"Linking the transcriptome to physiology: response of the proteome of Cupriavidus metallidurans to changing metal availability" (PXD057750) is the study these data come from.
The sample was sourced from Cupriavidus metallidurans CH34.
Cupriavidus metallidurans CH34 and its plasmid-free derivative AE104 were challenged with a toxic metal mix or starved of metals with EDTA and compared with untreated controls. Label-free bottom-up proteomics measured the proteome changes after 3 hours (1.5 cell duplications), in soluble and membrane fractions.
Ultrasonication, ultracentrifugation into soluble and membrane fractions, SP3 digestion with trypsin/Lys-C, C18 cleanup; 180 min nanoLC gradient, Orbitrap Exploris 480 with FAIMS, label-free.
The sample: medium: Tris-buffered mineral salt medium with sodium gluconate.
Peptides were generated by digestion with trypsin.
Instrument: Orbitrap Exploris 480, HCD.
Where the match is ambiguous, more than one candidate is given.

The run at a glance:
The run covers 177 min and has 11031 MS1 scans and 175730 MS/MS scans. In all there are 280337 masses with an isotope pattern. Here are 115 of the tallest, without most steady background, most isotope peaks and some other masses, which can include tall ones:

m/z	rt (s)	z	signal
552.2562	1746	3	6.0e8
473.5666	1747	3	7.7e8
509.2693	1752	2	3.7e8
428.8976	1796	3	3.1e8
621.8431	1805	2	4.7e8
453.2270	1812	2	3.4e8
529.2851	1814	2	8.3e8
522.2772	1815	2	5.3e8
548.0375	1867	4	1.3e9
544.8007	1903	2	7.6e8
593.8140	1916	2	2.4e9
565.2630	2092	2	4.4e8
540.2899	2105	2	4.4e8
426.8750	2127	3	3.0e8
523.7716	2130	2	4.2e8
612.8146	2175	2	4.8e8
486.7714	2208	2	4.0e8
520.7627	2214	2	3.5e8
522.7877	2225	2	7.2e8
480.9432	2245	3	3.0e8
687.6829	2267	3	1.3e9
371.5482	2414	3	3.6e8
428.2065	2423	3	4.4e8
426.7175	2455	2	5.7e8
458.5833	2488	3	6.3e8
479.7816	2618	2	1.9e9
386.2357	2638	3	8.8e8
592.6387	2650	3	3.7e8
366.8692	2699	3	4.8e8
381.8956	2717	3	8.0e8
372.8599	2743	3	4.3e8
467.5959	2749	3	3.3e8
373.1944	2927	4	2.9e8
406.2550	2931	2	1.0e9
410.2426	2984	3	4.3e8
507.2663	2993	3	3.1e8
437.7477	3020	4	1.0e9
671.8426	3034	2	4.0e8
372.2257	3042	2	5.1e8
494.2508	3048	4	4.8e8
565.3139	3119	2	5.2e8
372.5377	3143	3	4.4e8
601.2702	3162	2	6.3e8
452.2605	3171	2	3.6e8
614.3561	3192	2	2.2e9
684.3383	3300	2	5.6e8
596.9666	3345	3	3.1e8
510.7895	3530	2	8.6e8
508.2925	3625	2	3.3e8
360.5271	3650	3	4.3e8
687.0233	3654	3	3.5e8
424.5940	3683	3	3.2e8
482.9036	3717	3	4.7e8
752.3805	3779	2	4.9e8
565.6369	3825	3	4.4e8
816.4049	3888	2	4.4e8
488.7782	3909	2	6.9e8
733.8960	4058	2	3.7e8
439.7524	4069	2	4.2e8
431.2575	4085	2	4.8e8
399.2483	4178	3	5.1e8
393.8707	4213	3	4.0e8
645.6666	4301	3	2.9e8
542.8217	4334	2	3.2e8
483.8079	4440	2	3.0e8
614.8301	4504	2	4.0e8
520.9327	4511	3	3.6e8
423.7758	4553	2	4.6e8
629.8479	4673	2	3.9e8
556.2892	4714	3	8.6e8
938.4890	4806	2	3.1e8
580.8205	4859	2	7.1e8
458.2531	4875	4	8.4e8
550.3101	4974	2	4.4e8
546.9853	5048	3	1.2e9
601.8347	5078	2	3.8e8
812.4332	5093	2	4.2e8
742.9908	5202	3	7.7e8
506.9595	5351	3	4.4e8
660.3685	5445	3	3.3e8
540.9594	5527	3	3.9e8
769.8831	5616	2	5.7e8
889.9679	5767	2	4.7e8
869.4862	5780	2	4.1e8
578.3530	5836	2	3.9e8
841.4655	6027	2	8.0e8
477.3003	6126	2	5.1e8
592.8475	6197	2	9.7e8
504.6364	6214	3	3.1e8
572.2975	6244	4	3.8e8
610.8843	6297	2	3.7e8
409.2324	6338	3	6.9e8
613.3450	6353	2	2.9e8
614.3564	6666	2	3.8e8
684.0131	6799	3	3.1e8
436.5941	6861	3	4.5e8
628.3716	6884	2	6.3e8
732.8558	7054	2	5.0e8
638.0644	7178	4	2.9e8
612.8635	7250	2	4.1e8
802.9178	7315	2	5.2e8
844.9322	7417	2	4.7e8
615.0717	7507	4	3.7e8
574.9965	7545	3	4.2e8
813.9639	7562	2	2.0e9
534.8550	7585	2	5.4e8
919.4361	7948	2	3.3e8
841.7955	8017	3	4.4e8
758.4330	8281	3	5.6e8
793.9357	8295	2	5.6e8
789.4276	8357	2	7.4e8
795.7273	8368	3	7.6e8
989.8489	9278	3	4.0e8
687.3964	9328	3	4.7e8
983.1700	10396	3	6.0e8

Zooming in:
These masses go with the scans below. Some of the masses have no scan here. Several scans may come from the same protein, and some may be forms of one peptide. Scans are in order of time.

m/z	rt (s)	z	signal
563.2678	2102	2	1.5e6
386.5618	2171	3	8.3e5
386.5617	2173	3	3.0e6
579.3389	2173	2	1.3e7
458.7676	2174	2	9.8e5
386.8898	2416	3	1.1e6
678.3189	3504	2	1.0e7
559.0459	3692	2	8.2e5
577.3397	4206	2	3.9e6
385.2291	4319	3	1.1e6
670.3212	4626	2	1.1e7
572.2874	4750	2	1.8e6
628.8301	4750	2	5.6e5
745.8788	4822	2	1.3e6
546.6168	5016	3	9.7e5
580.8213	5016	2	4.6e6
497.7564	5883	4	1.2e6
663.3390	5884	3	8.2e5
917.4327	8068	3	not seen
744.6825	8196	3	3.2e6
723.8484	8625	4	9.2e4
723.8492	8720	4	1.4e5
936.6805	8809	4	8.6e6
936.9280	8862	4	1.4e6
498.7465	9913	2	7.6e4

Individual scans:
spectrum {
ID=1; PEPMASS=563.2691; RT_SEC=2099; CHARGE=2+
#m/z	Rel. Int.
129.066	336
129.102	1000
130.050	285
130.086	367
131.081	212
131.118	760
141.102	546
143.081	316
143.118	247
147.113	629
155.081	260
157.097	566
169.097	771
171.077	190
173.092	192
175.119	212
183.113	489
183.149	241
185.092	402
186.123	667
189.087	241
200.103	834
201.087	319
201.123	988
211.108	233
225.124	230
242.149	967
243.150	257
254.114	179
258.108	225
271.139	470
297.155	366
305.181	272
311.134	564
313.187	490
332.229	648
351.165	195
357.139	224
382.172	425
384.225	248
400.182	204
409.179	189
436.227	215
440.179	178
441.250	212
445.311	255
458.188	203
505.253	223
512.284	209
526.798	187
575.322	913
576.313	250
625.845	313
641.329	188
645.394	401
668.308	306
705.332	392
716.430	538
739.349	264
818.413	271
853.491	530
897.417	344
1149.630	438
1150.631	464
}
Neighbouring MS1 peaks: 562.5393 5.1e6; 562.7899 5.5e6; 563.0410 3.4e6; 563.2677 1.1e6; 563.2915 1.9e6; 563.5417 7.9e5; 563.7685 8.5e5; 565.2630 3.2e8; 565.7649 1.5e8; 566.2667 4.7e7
Interpreted peaks: y1 (147.113) | y3 (305.181) | y4 (436.227) | y6 (668.308) | y7 (739.349) | y9 (897.417) | y1-18 (129.102) | y1-17 (130.086) | b2-18 (211.108) | a2 (201.123)
Candidates, best first:
#1 EVGTATMMSAK: strong
Source protein: sn-glycerol-3-phosphate-binding periplasmic protein UgpB (ugpB, Q1LLP2)

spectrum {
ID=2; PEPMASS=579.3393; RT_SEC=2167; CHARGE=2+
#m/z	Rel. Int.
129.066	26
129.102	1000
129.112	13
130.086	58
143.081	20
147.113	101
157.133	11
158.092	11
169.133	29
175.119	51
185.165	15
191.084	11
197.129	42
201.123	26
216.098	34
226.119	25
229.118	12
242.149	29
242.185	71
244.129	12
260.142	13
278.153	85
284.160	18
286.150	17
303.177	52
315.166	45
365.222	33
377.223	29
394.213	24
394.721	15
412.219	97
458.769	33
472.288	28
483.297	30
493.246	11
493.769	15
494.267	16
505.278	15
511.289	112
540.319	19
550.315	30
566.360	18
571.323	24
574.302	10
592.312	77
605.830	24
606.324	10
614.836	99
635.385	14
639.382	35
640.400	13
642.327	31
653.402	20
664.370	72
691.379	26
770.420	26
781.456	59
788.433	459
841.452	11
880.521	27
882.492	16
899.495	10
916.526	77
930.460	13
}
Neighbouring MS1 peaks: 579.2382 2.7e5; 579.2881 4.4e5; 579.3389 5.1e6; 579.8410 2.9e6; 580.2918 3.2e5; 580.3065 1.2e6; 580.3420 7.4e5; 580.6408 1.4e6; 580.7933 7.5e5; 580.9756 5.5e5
Interpreted peaks: y1 (147.113) | y2 (278.153) | y3 (377.223) | y4 (505.278) | y5 (592.312) | y6 (691.379) | y7 (788.433) | y7(2+) (394.721) | y8 (916.526) | y8(2+) (458.769) | b2 (129.066) | b3 (242.149) | b6 (566.360) | b7 (653.402) | b8 (781.456) | b9 (880.521) | y1-18 (129.102) | y1-17 (130.086) | y2-18 (260.142) | y5-18 (574.302) | y7-18 (770.420) | y8-17 (899.495) | b7-18 (635.385) | PVS internal (284.160) | VSQ internal (315.166) | PVSQ internal (412.219) | PVSQV internal (511.289) | PVSQVM internal (642.327)
Candidates, best first:
#1 GAIKPVSQVMK: very strong
Source protein: sn-glycerol-3-phosphate-binding periplasmic protein UgpB (ugpB, Q1LLP2)

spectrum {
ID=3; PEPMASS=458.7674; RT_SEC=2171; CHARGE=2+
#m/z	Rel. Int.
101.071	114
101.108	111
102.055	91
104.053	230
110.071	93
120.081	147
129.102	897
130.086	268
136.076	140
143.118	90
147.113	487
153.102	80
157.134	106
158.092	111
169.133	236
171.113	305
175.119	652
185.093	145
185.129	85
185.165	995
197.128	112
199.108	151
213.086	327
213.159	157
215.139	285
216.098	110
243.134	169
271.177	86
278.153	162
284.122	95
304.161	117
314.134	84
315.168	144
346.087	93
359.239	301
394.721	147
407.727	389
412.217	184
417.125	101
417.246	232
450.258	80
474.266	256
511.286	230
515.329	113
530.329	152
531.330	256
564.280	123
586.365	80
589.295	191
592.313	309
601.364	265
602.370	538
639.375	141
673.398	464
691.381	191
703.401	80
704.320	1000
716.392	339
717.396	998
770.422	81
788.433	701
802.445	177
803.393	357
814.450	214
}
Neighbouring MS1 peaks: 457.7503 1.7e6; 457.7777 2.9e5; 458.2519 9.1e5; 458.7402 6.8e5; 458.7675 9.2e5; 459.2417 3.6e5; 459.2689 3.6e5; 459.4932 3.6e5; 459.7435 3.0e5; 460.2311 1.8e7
Relative to scan 2, the neutral mass is about 241.14 Da lighter. Recurring here: that scan's y1, y2, y5, y6, y7 and y7(2+).
Interpreted peaks: y1 (147.113) | y2 (278.153) | y5 (592.313) | y6 (691.381) | y7 (788.433) | y7(2+) (394.721) | b7 (770.422) | y1-18 (129.102) | y1-17 (130.086) | a1 (101.108) | p-17(2+) (450.258) | immonium Q (101.071) | immonium M (104.053)
Candidates, best first:
#1 KPVSQVMK: very strong
Source protein: sn-glycerol-3-phosphate-binding periplasmic protein UgpB (ugpB, Q1LLP2)

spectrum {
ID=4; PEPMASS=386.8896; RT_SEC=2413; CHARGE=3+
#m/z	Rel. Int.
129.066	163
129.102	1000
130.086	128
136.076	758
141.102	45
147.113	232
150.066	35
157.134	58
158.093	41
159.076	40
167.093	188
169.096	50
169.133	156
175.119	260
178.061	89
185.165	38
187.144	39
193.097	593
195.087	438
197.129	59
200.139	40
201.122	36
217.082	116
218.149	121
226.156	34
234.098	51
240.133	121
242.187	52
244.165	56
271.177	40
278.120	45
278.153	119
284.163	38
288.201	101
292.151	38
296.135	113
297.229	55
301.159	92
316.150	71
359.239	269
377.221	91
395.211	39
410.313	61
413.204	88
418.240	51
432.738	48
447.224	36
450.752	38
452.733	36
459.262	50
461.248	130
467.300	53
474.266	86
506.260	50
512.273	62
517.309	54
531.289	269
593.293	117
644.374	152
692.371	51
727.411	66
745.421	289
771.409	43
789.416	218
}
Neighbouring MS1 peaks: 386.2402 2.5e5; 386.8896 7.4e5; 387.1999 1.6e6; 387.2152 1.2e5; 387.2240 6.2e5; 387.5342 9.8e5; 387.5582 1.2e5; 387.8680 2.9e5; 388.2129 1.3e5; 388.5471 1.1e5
Compared with scan 2, the neutral mass is about 0.98 Da heavier. Recurring here: scan 2's b2, y1, y2 and y3. Moved by the same mass, divided by the ion's charge: that scan's y4 to 506.260, y5 to 593.293, y6 to 692.371, y7 to 789.416, y7(2+) to 395.211.
Interpreted peaks: y1 (147.113) | y2 (278.153) | y3 (377.221) | y4 (506.260) | y5 (593.293) | y6 (692.371) | y7 (789.416) | y7(2+) (395.211) | y8(2+) (459.262) | b2 (129.066) | b5 (467.300) | y1-18 (129.102) | y1-17 (130.086) | y7-18 (771.409) | y8-17(2+) (450.752) | b9-17(2+) (432.738)
Candidates, best first:
#1 GAIKPVSQ(+0.98)VMK: very strong
Source protein: sn-glycerol-3-phosphate-binding periplasmic protein UgpB (ugpB, Q1LLP2)

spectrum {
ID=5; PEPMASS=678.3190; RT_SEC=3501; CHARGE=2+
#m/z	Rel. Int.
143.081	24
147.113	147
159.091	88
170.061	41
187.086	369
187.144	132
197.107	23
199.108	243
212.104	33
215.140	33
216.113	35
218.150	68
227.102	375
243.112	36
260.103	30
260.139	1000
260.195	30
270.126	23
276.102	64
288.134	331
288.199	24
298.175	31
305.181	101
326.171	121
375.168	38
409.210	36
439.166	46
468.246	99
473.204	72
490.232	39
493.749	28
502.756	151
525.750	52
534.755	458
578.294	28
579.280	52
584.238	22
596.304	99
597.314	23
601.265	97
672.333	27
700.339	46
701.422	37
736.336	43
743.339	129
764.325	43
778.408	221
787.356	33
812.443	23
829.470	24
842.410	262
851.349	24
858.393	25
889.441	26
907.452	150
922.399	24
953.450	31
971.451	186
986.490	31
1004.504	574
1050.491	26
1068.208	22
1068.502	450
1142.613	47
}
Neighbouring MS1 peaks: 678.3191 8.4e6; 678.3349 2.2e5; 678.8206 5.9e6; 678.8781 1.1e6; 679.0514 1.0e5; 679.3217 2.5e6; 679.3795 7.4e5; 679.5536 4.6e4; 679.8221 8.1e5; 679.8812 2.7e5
Interpreted peaks: y1 (147.113) | y2 (218.150) | y3 (305.181) | y4 (468.246) | y5 (596.304) | y6 (743.339) | y7 (842.410) | y8 (971.451) | y9 (1068.502) | y9(2+) (534.755) | b2 (288.134) | y5-18 (578.294) | y5-17 (579.280) | y7-64 (778.408) | y8-64 (907.452) | y9-64 (1004.504) | y9-18 (1050.491) | y9-64(2+) (502.756) | y9-18(2+) (525.750) | b2-18 (270.126) | a2 (260.139) | PE-28 internal (199.108) | PE internal (227.102) | M(+15.99)Q internal (276.102) | PEV internal (326.171) | VM(+15.99)Q internal (375.168) | M(+15.99)QY internal (439.166) | PEVM(+15.99) internal (473.204) | PEVM(+15.99)Q internal (601.265) | PEVM(+15.99)QY internal (764.325) | immonium W (159.091)
Candidates, best first:
#1 TWPEVM(+15.99)QYSAK: very strong
Source protein: sn-glycerol-3-phosphate-binding periplasmic protein UgpB (ugpB, Q1LLP2)

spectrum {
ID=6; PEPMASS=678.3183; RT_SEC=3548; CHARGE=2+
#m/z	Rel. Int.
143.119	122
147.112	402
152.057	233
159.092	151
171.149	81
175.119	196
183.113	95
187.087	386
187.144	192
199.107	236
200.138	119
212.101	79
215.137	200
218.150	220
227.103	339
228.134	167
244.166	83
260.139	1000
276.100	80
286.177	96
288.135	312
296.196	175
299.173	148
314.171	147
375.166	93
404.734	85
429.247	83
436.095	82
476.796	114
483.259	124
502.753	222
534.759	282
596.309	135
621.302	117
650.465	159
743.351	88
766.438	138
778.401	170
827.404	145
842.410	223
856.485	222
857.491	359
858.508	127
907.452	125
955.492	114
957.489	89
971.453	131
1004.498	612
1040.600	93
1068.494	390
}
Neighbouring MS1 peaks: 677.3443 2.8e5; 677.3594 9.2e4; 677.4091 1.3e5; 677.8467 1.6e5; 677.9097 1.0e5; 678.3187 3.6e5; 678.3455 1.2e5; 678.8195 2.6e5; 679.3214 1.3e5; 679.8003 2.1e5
Same precursor as scan 5. Recurring here: that scan's y1, y2, y5, y6, y7, y8, y9 and y9(2+).
Interpreted peaks: y1 (147.112) | y2 (218.150) | y5 (596.309) | y6 (743.351) | y7 (842.410) | y8 (971.453) | y9 (1068.494) | y9(2+) (534.759) | b2 (288.135) | y8-64 (907.452) | a2 (260.139) | immonium W (159.092)
Candidates, best first:
#1 TWPEVM(+15.99)QYSAK: very strong
Source protein: sn-glycerol-3-phosphate-binding periplasmic protein UgpB (ugpB, Q1LLP2)

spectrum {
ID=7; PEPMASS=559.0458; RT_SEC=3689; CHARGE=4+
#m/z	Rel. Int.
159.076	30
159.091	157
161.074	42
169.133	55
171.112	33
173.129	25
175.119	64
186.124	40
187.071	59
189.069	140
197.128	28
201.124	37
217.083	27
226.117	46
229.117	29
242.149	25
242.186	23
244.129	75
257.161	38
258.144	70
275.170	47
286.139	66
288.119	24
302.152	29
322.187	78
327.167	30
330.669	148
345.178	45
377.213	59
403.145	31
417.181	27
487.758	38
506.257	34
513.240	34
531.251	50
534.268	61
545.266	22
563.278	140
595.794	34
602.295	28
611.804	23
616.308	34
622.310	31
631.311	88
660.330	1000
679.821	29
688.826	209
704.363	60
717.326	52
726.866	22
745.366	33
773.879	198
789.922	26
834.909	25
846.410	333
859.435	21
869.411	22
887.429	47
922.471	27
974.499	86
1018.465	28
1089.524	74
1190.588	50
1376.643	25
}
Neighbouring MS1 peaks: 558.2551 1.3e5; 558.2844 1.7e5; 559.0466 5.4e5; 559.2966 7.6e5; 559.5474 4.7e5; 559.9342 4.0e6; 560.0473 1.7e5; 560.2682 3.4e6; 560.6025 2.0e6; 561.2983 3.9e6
Interpreted peaks: y2 (275.170) | y8 (922.471) | y10(2+) (611.804) | y12(2+) (726.866) | b3 (242.149) | y2-18 (257.161) | y2-17 (258.144)
Candidates, best first:
#1 GAIKPVSQVMK(+57.02)DAGEKFDQK: very weak
#2 GAIKPVSQVMKDAGEK(+57.02)FDQK: very weak
Too few site-determining ions to place the modification firmly.
Source protein: sn-glycerol-3-phosphate-binding periplasmic protein UgpB (ugpB, Q1LLP2), if the peptide is right

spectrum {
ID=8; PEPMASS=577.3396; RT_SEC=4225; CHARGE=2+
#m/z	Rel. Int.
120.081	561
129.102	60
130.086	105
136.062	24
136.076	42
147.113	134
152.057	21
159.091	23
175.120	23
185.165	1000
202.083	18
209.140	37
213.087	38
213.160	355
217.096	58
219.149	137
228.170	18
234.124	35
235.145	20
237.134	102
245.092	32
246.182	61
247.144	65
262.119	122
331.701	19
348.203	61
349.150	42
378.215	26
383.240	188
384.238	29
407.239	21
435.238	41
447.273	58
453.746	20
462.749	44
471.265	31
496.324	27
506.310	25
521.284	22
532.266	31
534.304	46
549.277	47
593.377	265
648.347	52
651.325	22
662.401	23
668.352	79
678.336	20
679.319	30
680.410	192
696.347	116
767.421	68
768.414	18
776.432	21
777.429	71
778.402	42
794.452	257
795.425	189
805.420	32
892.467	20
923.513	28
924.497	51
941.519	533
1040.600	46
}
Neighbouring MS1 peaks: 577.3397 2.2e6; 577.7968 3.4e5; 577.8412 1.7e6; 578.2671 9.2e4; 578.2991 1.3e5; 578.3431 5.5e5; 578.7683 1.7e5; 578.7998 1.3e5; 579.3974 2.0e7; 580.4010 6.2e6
Interpreted peaks: y1 (147.113) | y2 (246.182) | y3 (383.240) | y4 (496.324) | y5 (593.377) | y6 (680.410) | y7 (794.452) | y8 (941.519) | y8(2+) (471.265) | b2 (213.160) | y1-18 (129.102) | y1-17 (130.086) | y2-18 (228.170) | y6-18 (662.401) | y6-18(2+) (331.701) | y7-17 (777.429) | y8-18 (923.513) | y8-17 (924.497) | y8-17(2+) (462.749) | a2 (185.165) | NS internal (202.083) | HV-28 internal (209.140) | VF-28 internal (219.149) | FN-28 internal (234.124) | HV internal (237.134) | VF internal (247.144) | FN internal (262.119) | PLH internal (348.203) | FNS internal (349.150) | SPLH internal (435.238) | PLHV internal (447.273) | immonium F (120.081)
Candidates, best first:
#1 LVFNSPLHVK: very strong
Source protein: sn-glycerol-3-phosphate-binding periplasmic protein UgpB (ugpB, Q1LLP2)

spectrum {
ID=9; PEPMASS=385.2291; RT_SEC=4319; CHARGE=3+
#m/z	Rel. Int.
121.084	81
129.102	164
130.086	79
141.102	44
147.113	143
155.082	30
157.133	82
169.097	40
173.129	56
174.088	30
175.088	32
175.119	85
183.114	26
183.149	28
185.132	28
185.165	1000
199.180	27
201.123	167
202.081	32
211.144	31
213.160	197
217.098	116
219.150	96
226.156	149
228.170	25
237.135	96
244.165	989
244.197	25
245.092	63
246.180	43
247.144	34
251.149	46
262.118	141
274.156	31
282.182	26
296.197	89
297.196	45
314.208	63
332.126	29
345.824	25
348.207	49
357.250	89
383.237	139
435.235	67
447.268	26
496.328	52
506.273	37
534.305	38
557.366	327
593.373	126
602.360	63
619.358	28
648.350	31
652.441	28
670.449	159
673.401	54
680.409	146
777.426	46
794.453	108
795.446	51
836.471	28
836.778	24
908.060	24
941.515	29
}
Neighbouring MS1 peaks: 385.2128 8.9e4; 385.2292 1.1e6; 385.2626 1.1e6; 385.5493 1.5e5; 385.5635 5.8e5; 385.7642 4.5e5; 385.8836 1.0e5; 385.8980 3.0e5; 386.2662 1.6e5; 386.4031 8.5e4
Same neutral mass as scan 8, in a different charge state, but 2 min later. Recurring here: that scan's y1, y2, y3, y4, y5, y6, y7 and y8.
Interpreted peaks: y1 (147.113) | y2 (246.180) | y3 (383.237) | y4 (496.328) | y5 (593.373) | y5(2+) (297.196) | y6 (680.409) | y7 (794.453) | y8 (941.515) | b2 (213.160) | y1-18 (129.102) | y1-17 (130.086) | y2-18 (228.170) | y7-17 (777.426) | a2 (185.165) | SPLH internal (435.235) | PLHV internal (447.268)
Candidates, best first:
#1 LVFNSPLHVK: very strong
Source protein: sn-glycerol-3-phosphate-binding periplasmic protein UgpB (ugpB, Q1LLP2)

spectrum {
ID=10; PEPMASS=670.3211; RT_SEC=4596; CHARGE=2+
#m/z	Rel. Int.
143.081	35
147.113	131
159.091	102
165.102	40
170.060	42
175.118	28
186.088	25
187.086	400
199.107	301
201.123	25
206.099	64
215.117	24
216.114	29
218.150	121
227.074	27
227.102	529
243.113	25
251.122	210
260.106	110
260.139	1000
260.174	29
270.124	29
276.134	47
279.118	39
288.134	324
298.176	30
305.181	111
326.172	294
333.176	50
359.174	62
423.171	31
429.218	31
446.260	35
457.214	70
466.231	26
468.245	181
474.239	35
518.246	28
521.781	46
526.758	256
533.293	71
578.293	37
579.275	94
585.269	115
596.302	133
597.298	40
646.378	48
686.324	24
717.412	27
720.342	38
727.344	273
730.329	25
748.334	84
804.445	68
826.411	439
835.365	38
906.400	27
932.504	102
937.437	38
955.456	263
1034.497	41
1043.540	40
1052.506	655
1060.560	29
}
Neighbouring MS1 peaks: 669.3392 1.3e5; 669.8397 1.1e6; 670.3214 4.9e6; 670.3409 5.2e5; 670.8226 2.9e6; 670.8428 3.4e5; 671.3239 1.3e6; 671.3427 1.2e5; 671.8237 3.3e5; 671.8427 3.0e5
Against scan 6, this peptide measures about 15.99 Da lighter. Recurring here: that scan's b2, y1, y2 and y5. Moved by the same mass, divided by the ion's charge: scan 6's y6 to 727.344, y7 to 826.411, y8 to 955.456, y9 to 1052.506, y9(2+) to 526.758.
Interpreted peaks: y1 (147.113) | y2 (218.150) | y3 (305.181) | y4 (468.245) | y5 (596.302) | y6 (727.344) | y7 (826.411) | y8 (955.456) | y9 (1052.506) | y9(2+) (526.758) | b2 (288.134) | y2-17 (201.123) | y5-18 (578.293) | y5-17 (579.275) | y8-18 (937.437) | y9-18 (1034.497) | y9-17(2+) (518.246) | b2-18 (270.124) | a2 (260.139) | PE-28 internal (199.107) | PE internal (227.102) | MQ internal (260.106) | PEV internal (326.172) | VMQ internal (359.174) | MQY internal (423.171) | PEVM internal (457.214) | PEVMQ internal (585.269) | PEVMQY internal (748.334) | immonium W (159.091)
Candidates, best first:
#1 TWPEVMQYSAK: very strong
Source protein: sn-glycerol-3-phosphate-binding periplasmic protein UgpB (ugpB, Q1LLP2)

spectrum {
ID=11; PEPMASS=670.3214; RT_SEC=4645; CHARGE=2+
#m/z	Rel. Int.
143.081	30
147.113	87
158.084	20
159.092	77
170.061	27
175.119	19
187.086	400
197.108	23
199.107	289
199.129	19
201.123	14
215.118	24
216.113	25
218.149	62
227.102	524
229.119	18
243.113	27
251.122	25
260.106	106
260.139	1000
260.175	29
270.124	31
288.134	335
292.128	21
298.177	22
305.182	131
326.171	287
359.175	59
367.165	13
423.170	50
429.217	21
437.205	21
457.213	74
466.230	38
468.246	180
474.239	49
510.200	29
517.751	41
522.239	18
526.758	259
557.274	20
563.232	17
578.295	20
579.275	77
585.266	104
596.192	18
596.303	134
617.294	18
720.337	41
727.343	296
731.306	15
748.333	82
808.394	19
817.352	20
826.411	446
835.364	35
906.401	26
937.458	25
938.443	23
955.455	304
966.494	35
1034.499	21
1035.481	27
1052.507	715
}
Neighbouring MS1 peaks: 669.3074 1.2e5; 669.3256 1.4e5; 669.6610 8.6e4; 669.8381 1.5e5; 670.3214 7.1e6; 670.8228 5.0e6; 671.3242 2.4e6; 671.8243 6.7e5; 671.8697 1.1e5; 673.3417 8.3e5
Same precursor as scan 10. The peaks in common include scan 10's y3, y4, y5, y6, y7, y8, y9 and y9(2+).
Interpreted peaks: y1 (147.113) | y2 (218.149) | y3 (305.182) | y4 (468.246) | y5 (596.303) | y6 (727.343) | y7 (826.411) | y8 (955.455) | y9 (1052.507) | y9(2+) (526.758) | b2 (288.134) | y2-17 (201.123) | y5-18 (578.295) | y5-17 (579.275) | y7-18 (808.394) | y9-18 (1034.499) | y9-18(2+) (517.751) | b2-18 (270.124) | a2 (260.139) | PE-28 internal (199.107) | PE internal (227.102) | EV internal (229.119) | MQ internal (260.106) | QY internal (292.128) | PEV internal (326.171) | VMQ internal (359.175) | MQY internal (423.170) | PEVM internal (457.213) | MQYS internal (510.200) | VMQY internal (522.239) | PEVMQ internal (585.266) | PEVMQY internal (748.333) | immonium W (159.092)
Candidates, best first:
#1 TWPEVMQYSAK: very strong
Source protein: sn-glycerol-3-phosphate-binding periplasmic protein UgpB (ugpB, Q1LLP2)

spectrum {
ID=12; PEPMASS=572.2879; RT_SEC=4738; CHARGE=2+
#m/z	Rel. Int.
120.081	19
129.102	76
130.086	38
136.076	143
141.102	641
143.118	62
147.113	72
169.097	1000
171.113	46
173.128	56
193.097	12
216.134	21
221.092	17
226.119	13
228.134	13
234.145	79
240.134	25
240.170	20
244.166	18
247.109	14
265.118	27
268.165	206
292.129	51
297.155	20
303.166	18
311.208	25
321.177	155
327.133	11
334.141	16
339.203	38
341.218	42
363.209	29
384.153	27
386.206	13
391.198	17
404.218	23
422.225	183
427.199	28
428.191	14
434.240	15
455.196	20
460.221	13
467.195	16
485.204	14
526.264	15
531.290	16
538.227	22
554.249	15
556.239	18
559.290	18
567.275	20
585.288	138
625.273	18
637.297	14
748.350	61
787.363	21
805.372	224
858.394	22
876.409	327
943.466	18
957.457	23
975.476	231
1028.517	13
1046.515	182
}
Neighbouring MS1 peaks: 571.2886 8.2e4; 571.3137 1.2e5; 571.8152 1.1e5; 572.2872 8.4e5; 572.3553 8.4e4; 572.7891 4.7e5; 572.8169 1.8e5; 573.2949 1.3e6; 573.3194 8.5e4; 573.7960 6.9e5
Interpreted peaks: y1 (147.113) | y2 (234.145) | y3 (321.177) | y4 (422.225) | y5 (585.288) | y6 (748.350) | y7 (805.372) | y8 (876.409) | y9 (975.476) | y10 (1046.515) | b2 (169.097) | b3 (268.165) | b4 (339.203) | b6 (559.290) | y1-18 (129.102) | y1-17 (130.086) | y2-18 (216.134) | y3-18 (303.166) | y4-18 (404.218) | y5-18 (567.275) | y7-18 (787.363) | y8-18 (858.394) | a2 (141.102) | a3 (240.170) | a4 (311.208) | a6 (531.290) | AV-28 internal (143.118) | AV internal (171.113) | GY-28 internal (193.097) | GY internal (221.092) | VAG internal (228.134) | YT-18 internal (247.109) | YT internal (265.118) | AGY internal (292.129) | YY internal (327.133) | GYY internal (384.153) | VAGY internal (391.198) | GYYT internal (485.204) | immonium Y (136.076)
Candidates, best first:
#1 PAVAGYYTSSK: very strong
Source protein: sn-glycerol-3-phosphate-binding periplasmic protein UgpB (ugpB, Q1LLP2)

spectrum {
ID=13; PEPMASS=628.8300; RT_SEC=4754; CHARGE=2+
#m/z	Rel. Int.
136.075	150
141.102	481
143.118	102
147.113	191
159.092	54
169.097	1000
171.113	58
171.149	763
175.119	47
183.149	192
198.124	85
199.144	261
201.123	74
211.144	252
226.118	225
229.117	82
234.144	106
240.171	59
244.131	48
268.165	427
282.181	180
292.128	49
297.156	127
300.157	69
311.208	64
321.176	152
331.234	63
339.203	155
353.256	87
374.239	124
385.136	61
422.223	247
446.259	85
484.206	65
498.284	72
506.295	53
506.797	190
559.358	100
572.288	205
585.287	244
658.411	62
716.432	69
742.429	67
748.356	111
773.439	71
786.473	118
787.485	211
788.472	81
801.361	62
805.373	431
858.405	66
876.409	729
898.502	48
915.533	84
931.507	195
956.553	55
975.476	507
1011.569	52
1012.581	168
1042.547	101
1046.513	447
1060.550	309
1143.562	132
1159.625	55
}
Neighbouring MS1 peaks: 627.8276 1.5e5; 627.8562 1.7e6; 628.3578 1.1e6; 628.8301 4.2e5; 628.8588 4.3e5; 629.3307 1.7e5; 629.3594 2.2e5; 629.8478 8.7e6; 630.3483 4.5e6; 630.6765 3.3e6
Relative to scan 12, the neutral mass is about 113.08 Da heavier. The two peak together, so the shorter may have broken off the longer in the ion source. Recurring here: scan 12's y3, y4, y5, y6, y7, y8, y9 and y10. Shifted by that mass: that scan's b2 to 282.181 (b3 here).
Interpreted peaks: y1 (147.113) | y2 (234.144) | y3 (321.176) | y4 (422.223) | y5 (585.287) | y6 (748.356) | y7 (805.373) | y8 (876.409) | y9 (975.476) | y10 (1046.513) | y11 (1143.562) | y11(2+) (572.288) | b2 (211.144) | b3 (282.181) | y8-18 (858.405) | a2 (183.149) | PAV internal (268.165) | AGY internal (292.128) | PAVA internal (339.203) | immonium Y (136.075)
Candidates, best first:
#1 IPAVAGYYTSSK: very strong
Source protein: sn-glycerol-3-phosphate-binding periplasmic protein UgpB (ugpB, Q1LLP2)

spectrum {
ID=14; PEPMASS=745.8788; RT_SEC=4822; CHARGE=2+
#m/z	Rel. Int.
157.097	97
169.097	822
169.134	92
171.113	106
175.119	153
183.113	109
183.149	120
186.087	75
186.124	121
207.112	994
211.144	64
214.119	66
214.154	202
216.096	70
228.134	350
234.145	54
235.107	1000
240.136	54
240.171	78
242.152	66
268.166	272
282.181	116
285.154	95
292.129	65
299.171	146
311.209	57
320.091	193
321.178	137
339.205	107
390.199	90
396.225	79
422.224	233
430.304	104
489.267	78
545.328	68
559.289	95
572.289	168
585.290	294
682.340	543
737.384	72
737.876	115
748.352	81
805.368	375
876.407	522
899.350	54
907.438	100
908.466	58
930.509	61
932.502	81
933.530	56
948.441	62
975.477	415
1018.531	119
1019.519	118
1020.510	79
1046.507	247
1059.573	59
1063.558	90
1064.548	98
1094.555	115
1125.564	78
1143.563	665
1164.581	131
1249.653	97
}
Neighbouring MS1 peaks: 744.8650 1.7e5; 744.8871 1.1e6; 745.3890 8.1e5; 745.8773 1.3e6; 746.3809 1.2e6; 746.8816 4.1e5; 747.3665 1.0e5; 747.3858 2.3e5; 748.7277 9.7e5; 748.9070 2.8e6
Compared with scan 13, the neutral mass is about 234.10 Da heavier. Recurring here: that scan's y5, y6, y7, y8, y9, y10, y11 and y11(2+).
Interpreted peaks: y2 (234.145) | y3 (321.178) | y4 (422.224) | y5 (585.290) | y6 (748.352) | y7 (805.368) | y8 (876.407) | y9 (975.477) | y10 (1046.507) | y11 (1143.563) | y11(2+) (572.289) | b2 (235.107) | y11-18 (1125.564) | a2 (207.112) | PA internal (169.097) | AV internal (171.113) | IP-28 internal (183.149) | IP internal (211.144) | VAG internal (228.134) | AVA internal (242.152) | PAV internal (268.166) | IPA internal (282.181) | AGY internal (292.129) | AVAG internal (299.171) | PAVA internal (339.205) | PAVAG internal (396.225) | PAVAGY internal (559.289)
Candidates, best first:
#1 AYIPAVAGYYTSSK: very strong
Source protein: sn-glycerol-3-phosphate-binding periplasmic protein UgpB (ugpB, Q1LLP2)

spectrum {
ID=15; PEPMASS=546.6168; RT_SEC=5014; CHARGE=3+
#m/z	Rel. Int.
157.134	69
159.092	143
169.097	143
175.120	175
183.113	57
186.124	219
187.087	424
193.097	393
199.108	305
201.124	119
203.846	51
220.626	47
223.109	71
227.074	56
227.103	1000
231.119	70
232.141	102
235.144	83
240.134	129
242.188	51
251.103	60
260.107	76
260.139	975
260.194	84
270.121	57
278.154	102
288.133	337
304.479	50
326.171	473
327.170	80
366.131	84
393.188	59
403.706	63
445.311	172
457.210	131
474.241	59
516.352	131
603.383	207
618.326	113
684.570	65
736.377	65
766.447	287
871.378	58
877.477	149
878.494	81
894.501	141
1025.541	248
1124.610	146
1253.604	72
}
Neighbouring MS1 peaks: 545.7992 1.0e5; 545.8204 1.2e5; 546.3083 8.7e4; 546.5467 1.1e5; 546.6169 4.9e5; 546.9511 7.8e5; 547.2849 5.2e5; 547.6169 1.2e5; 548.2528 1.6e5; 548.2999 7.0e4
Compared with scan 11, the neutral mass is about 298.20 Da heavier. Recurring here: scan 11's b2. Moved by the same mass: scan 11's y1 to 445.311 (y3 here), y2 to 516.352 (y4 here), y3 to 603.383 (y5 here), y4 to 766.447 (y6 here), y5 to 894.501 (y7 here).
Interpreted peaks: y2 (260.194) | y3 (445.311) | y4 (516.352) | y5 (603.383) | y6 (766.447) | y7 (894.501) | y8 (1025.541) | y9 (1124.610) | b2 (288.133) | y2-18 (242.188) | y7-17 (877.477) | y10-18(2+) (618.326) | b2-18 (270.121) | a2 (260.139) | PEV internal (326.171) | PEVM internal (457.210) | immonium W (159.092)
Candidates, best first:
#1 TWPEVMQYSAK(+57.02)LK: strong
Source protein: sn-glycerol-3-phosphate-binding periplasmic protein UgpB (ugpB, Q1LLP2)

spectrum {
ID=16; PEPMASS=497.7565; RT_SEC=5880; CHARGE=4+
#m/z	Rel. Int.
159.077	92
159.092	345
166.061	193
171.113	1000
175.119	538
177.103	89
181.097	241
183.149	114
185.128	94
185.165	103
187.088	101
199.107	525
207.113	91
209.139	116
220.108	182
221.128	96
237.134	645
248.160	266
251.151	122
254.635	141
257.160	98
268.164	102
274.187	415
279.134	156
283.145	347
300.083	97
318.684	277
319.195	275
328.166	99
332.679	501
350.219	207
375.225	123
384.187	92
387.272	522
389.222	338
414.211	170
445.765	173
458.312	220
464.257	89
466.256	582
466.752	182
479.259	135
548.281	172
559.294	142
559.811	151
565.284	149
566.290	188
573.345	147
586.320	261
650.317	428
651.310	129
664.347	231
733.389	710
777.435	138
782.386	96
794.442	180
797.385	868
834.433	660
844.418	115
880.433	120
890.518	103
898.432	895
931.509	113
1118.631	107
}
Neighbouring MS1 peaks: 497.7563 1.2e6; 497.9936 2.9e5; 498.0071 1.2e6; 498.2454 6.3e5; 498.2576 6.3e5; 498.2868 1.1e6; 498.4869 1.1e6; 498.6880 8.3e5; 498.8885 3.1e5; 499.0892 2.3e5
Interpreted peaks: y2 (248.160) | y3 (319.195) | y7 (794.442) | y8 (931.509) | y8(2+) (466.256) | y9(2+) (559.294) | b2 (237.134) | b3 (350.219) | b4 (479.259) | b5 (566.290) | b5-18 (548.281) | b7-18 (782.386) | a2 (209.139) | immonium W (159.092)
Candidates, best first:
#1 VHLESFSAWHNTLFATK: very strong
Source protein: sn-glycerol-3-phosphate-binding periplasmic protein UgpB (ugpB, Q1LLP2)

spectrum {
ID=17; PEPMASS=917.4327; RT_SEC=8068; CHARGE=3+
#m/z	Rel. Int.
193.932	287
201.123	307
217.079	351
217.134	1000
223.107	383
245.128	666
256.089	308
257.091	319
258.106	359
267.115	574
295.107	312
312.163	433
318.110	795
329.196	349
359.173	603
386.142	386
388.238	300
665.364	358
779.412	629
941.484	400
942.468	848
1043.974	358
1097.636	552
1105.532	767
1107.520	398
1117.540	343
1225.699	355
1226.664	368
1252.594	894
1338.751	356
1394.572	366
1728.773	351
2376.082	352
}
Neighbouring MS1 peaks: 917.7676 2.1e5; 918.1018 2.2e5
Interpreted peaks: y5 (665.364) | y6 (779.412) | y7 (942.468) | y8 (1105.532) | y9 (1252.594) | b3 (318.110) | PFN internal (359.173)
Candidates, best first:
#1 GEMLSFPFNSSTTVFYYNK(+57.02)DAFK: very weak
Source protein: sn-glycerol-3-phosphate-binding periplasmic protein UgpB (ugpB, Q1LLP2), if the peptide is right

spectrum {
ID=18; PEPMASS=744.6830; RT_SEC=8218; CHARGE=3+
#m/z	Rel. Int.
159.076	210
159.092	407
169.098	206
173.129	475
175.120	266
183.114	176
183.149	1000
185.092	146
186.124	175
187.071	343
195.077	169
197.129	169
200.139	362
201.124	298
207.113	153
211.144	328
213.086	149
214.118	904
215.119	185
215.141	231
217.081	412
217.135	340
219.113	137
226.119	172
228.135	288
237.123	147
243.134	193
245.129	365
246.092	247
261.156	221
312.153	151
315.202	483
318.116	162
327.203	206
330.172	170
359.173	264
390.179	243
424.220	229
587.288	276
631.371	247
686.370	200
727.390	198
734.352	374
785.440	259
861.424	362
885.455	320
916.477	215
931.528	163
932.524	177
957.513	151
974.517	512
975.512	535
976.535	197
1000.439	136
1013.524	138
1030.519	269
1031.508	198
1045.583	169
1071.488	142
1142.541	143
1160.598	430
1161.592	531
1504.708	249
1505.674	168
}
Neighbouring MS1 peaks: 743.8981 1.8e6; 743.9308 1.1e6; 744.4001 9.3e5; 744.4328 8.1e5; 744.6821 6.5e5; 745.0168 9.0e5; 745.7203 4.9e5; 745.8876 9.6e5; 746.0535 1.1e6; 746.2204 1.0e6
Interpreted peaks: y2 (261.156) | y3 (424.220) | y4 (587.288) | y5 (734.352) | b2 (187.071) | b3 (318.116) | a2 (159.076)
Candidates, best first:
#1 GEMLSFPFNSSTTVFYYNK: strong
Source protein: sn-glycerol-3-phosphate-binding periplasmic protein UgpB (ugpB, Q1LLP2)

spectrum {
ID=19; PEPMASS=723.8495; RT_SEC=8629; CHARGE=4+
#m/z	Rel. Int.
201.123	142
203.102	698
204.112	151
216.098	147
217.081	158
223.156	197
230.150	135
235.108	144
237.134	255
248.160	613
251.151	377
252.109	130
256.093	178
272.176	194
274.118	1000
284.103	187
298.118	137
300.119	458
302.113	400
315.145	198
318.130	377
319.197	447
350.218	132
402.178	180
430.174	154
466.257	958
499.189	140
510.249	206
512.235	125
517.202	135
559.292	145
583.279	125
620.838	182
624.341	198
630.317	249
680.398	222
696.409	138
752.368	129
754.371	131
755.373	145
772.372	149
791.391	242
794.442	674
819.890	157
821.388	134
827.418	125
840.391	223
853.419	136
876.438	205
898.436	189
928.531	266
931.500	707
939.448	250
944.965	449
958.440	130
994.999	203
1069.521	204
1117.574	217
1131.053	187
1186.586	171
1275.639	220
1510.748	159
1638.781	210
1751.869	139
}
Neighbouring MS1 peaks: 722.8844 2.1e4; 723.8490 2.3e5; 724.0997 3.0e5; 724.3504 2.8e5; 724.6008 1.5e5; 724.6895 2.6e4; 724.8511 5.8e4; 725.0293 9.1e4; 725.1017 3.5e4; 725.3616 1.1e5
Compared with scan 16, the neutral mass is about 904.37 Da heavier. The peaks in common include scan 16's y2, y3, y7, y8 and y9(2+).
Interpreted peaks: y2 (248.160) | y3 (319.197) | y4 (466.257) | y6 (680.398) | y7 (794.442) | y8 (931.500) | y9 (1117.574) | y9(2+) (559.292) | y11 (1275.639) | y13(2+) (755.373) | y14 (1638.781) | y14(2+) (819.890) | y15 (1751.869) | y15(2+) (876.438) | y16(2+) (944.965) | y16(3+) (630.317) | y19(2+) (1131.053) | y19(3+) (754.371) | b2 (203.102) | b3 (318.130) | y2-18 (230.150) | y20-17(2+) (1186.586) | b3-18 (300.119) | QS internal (216.098) | TD internal (217.081) | HL-28 internal (223.156) | SF internal (235.108) | VH internal (237.134) | HL internal (251.151) | HN internal (252.109) | SW internal (274.118) | DW internal (302.113) | WQ internal (315.145) | VHL internal (350.218) | WQS internal (402.178) | DWQ internal (430.174) | DWQS internal (517.202)
Candidates, best first:
#1 TTDWQSWVHLESFSAWHNTLFATK: very strong
Source protein: sn-glycerol-3-phosphate-binding periplasmic protein UgpB (ugpB, Q1LLP2)

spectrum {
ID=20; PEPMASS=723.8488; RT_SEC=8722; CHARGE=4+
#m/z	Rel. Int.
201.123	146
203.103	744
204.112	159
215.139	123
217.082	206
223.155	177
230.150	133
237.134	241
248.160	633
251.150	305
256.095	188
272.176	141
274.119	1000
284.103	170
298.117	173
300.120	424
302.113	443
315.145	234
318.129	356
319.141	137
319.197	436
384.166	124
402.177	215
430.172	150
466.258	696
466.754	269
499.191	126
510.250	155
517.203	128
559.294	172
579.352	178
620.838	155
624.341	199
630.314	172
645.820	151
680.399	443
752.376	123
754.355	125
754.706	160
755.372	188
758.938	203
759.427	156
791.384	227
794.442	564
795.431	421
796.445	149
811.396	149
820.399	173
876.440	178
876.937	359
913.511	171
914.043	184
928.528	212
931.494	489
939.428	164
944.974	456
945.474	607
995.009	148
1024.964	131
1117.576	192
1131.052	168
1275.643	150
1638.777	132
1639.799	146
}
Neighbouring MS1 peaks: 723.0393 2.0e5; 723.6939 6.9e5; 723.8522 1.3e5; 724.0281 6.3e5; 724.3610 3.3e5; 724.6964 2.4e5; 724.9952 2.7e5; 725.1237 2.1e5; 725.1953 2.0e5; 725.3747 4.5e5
The same precursor as scan 19, but 2 min later. Recurring here: that scan's y9(2+), y11, y13(2+), y14, y15(2+), y16(2+), y16(3+) and y19(2+).
Interpreted peaks: y2 (248.160) | y3 (319.197) | y4 (466.258) | y5 (579.352) | y6 (680.399) | y7 (794.442) | y8 (931.494) | y9 (1117.576) | y9(2+) (559.294) | y11 (1275.643) | y13(2+) (755.372) | y14 (1638.777) | y15(2+) (876.440) | y16(2+) (944.974) | y16(3+) (630.314) | y19(2+) (1131.052) | b2 (203.103) | b3 (318.129) | y2-18 (230.150) | y14-17(2+) (811.396) | b3-18 (300.120) | TL internal (215.139) | TD internal (217.082) | HL-28 internal (223.155) | VH internal (237.134) | HL internal (251.150) | SW internal (274.119) | DW internal (302.113) | WQ internal (315.145) | WQS-18 internal (384.166) | WQS internal (402.177) | DWQ internal (430.172) | DWQS internal (517.203) | y15(2+)+i (876.937) | y16(2+)+i (945.474)
Candidates, best first:
#1 TTDWQSWVHLESFSAWHNTLFATK: very strong
Source protein: sn-glycerol-3-phosphate-binding periplasmic protein UgpB (ugpB, Q1LLP2)

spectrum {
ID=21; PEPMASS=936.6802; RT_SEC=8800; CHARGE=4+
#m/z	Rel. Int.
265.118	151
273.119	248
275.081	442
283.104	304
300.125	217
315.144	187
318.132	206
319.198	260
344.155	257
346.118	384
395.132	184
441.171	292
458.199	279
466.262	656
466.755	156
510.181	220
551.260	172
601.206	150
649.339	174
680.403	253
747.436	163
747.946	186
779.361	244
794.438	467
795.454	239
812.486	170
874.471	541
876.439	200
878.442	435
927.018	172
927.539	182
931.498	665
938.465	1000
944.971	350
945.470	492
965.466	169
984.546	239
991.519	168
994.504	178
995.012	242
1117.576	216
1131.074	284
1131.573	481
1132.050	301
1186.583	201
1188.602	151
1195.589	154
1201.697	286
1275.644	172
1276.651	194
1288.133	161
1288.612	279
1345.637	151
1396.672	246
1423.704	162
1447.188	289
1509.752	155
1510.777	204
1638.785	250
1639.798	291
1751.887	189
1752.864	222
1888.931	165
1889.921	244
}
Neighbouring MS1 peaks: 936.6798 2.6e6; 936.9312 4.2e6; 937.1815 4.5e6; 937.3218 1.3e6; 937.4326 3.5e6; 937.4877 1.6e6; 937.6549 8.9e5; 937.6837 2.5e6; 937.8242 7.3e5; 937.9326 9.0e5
Compared with scan 19, this peptide measures about 851.32 Da heavier. The peaks in common include that scan's y8, y9, y11, y14, y15, y15(2+), y16(2+) and y19(2+).
Interpreted peaks: y3 (319.198) | y4 (466.262) | y6 (680.403) | y7 (794.438) | y8 (931.498) | y9 (1117.576) | y10 (1188.602) | y11 (1275.644) | y13 (1509.752) | y14 (1638.785) | y15 (1751.887) | y15(2+) (876.439) | y16 (1888.931) | y16(2+) (944.971) | y17(2+) (994.504) | y19(2+) (1131.074) | y21(2+) (1288.133) | y22(2+) (1345.637) | b4 (344.155) | b5 (458.199) | y20-17(2+) (1186.583) | b5-17 (441.171) | b6-17 (601.206) | SGQ internal (273.119) | NC(+57.02)A internal (346.118) | y16(2+)+i (945.470) | y17(2+)+i (995.012) | y19(2+)+i (1131.573) | y11+i (1276.651) | y14+i (1639.798) | y16+i (1889.921)
Candidates, best first:
#1 ASGQNC(+57.02)AYTTDWQSWVHLESFSAWHNTLFATK: very strong
Source protein: sn-glycerol-3-phosphate-binding periplasmic protein UgpB (ugpB, Q1LLP2)

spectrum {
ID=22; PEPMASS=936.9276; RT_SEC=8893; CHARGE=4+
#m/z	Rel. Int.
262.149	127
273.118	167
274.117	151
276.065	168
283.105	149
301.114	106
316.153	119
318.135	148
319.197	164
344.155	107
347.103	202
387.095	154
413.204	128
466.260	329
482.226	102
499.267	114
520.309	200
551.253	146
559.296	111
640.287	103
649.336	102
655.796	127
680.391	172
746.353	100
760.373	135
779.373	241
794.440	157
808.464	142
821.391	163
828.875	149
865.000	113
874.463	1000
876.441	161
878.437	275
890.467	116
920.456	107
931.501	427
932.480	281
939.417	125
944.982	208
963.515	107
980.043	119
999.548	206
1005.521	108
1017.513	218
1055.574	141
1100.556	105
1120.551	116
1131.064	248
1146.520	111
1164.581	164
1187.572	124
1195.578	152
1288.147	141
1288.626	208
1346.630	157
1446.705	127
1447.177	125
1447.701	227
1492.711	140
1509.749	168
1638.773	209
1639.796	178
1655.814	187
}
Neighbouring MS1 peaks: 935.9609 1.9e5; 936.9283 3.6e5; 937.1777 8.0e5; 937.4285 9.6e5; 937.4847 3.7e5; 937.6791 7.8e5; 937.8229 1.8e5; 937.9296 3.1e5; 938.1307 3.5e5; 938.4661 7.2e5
Compared with scan 21, the neutral mass is about 0.99 Da heavier. Shared peaks include that scan's y6, y7, y8, y13, y14, y15(2+), y16(2+) and y19(2+). Moved by the same mass, divided by the ion's charge: scan 21's y21(2+) to 1288.626.
Interpreted peaks: y3 (319.197) | y4 (466.260) | y6 (680.391) | y7 (794.440) | y8 (931.501) | y9(2+) (559.296) | y13 (1509.749) | y14 (1638.773) | y15(2+) (876.441) | y16(2+) (944.982) | y19(2+) (1131.064) | y20(2+) (1195.578) | y21(2+) (1288.626) | y24(2+) (1447.177) | b4 (344.155) | y9-17 (1100.556) | y13-17 (1492.711) | SGQ internal (273.118)
Candidates, best first:
#1 ASGQNC(+57.02)AYTTDWQ(+0.98)SWVHLESFSAWHNTLFATK: moderate
#2 ASGQN(+0.98)C(+57.02)AYTTDWQSWVHLESFSAWHNTLFATK: very weak
#3 ASGQNC(+57.02)AYTTDWQSWVHLESFSAWHNTLFATK selected as M+1: very weak
Source protein: sn-glycerol-3-phosphate-binding periplasmic protein UgpB (ugpB, Q1LLP2)

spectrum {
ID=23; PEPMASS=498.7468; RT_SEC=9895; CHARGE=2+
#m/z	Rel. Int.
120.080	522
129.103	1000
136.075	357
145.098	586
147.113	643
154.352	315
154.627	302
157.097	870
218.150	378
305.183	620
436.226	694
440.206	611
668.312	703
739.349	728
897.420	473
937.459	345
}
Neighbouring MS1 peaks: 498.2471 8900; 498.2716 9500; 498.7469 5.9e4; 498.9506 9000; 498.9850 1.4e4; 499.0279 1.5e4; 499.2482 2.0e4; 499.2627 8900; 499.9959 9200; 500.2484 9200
Against scan 1, the neutral mass is about 129.04 Da lighter. Shared peaks include that scan's y1, y3, y4, y6, y7 and y9.
Interpreted peaks: y1 (147.113) | y2 (218.150) | y3 (305.183) | y4 (436.226) | y6 (668.312) | y7 (739.349) | y9 (897.420) | b2 (157.097) | y9-18(2+) (440.206) | a2 (129.103)
Candidates, best first:
#1 VGTATMMSAK: very strong
Source protein: sn-glycerol-3-phosphate-binding periplasmic protein UgpB (ugpB, Q1LLP2)

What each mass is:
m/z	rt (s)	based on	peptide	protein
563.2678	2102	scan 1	EVGTATMMSAK	ugpB
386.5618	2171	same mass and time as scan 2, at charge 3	GAIKPVSQVMK	ugpB
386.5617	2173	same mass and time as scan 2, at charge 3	GAIKPVSQVMK	ugpB
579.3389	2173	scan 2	GAIKPVSQVMK	ugpB
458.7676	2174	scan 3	KPVSQVMK	ugpB
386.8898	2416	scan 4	GAIKPVSQ(+0.98)VMK	ugpB
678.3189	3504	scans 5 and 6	TWPEVM(+15.99)QYSAK	ugpB
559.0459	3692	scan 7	GAIKPVSQVMK(+57.02)DAGEKFDQK (only a guess)	ugpB, if the peptide is right
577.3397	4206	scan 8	LVFNSPLHVK	ugpB
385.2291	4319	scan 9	LVFNSPLHVK	ugpB
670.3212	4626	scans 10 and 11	TWPEVMQYSAK	ugpB
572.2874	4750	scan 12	PAVAGYYTSSK	ugpB
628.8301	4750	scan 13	IPAVAGYYTSSK	ugpB
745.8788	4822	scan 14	AYIPAVAGYYTSSK	ugpB
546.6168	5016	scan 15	TWPEVMQYSAK(+57.02)LK	ugpB
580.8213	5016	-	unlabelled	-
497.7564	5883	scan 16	VHLESFSAWHNTLFATK	ugpB
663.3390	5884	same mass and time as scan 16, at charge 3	VHLESFSAWHNTLFATK	ugpB
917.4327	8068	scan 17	GEMLSFPFNSSTTVFYYNK(+57.02)DAFK (only a guess)	ugpB, if the peptide is right
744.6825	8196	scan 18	GEMLSFPFNSSTTVFYYNK	ugpB
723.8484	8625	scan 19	TTDWQSWVHLESFSAWHNTLFATK	ugpB
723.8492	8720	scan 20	TTDWQSWVHLESFSAWHNTLFATK	ugpB
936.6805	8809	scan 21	ASGQNC(+57.02)AYTTDWQSWVHLESFSAWHNTLFATK	ugpB
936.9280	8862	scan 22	ASGQNC(+57.02)AYTTDWQ(+0.98)SWVHLESFSAWHNTLFATK (modification uncertain)	ugpB
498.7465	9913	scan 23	VGTATMMSAK	ugpB

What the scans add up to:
- Scans 1, 2, 3, 4, 5, 6, 8, 9, 10, 11, 12, 13, 14, 15, 16, 18, 19, 20, 21, 22 and 23: 14 peptides of sn-glycerol-3-phosphate-binding periplasmic protein UgpB (ugpB, Q1LLP2). These scans cover residues 90-111, 121-153, 167-211 and 222-231 of its 436 residues. Scans 7 and 17 may belong here too.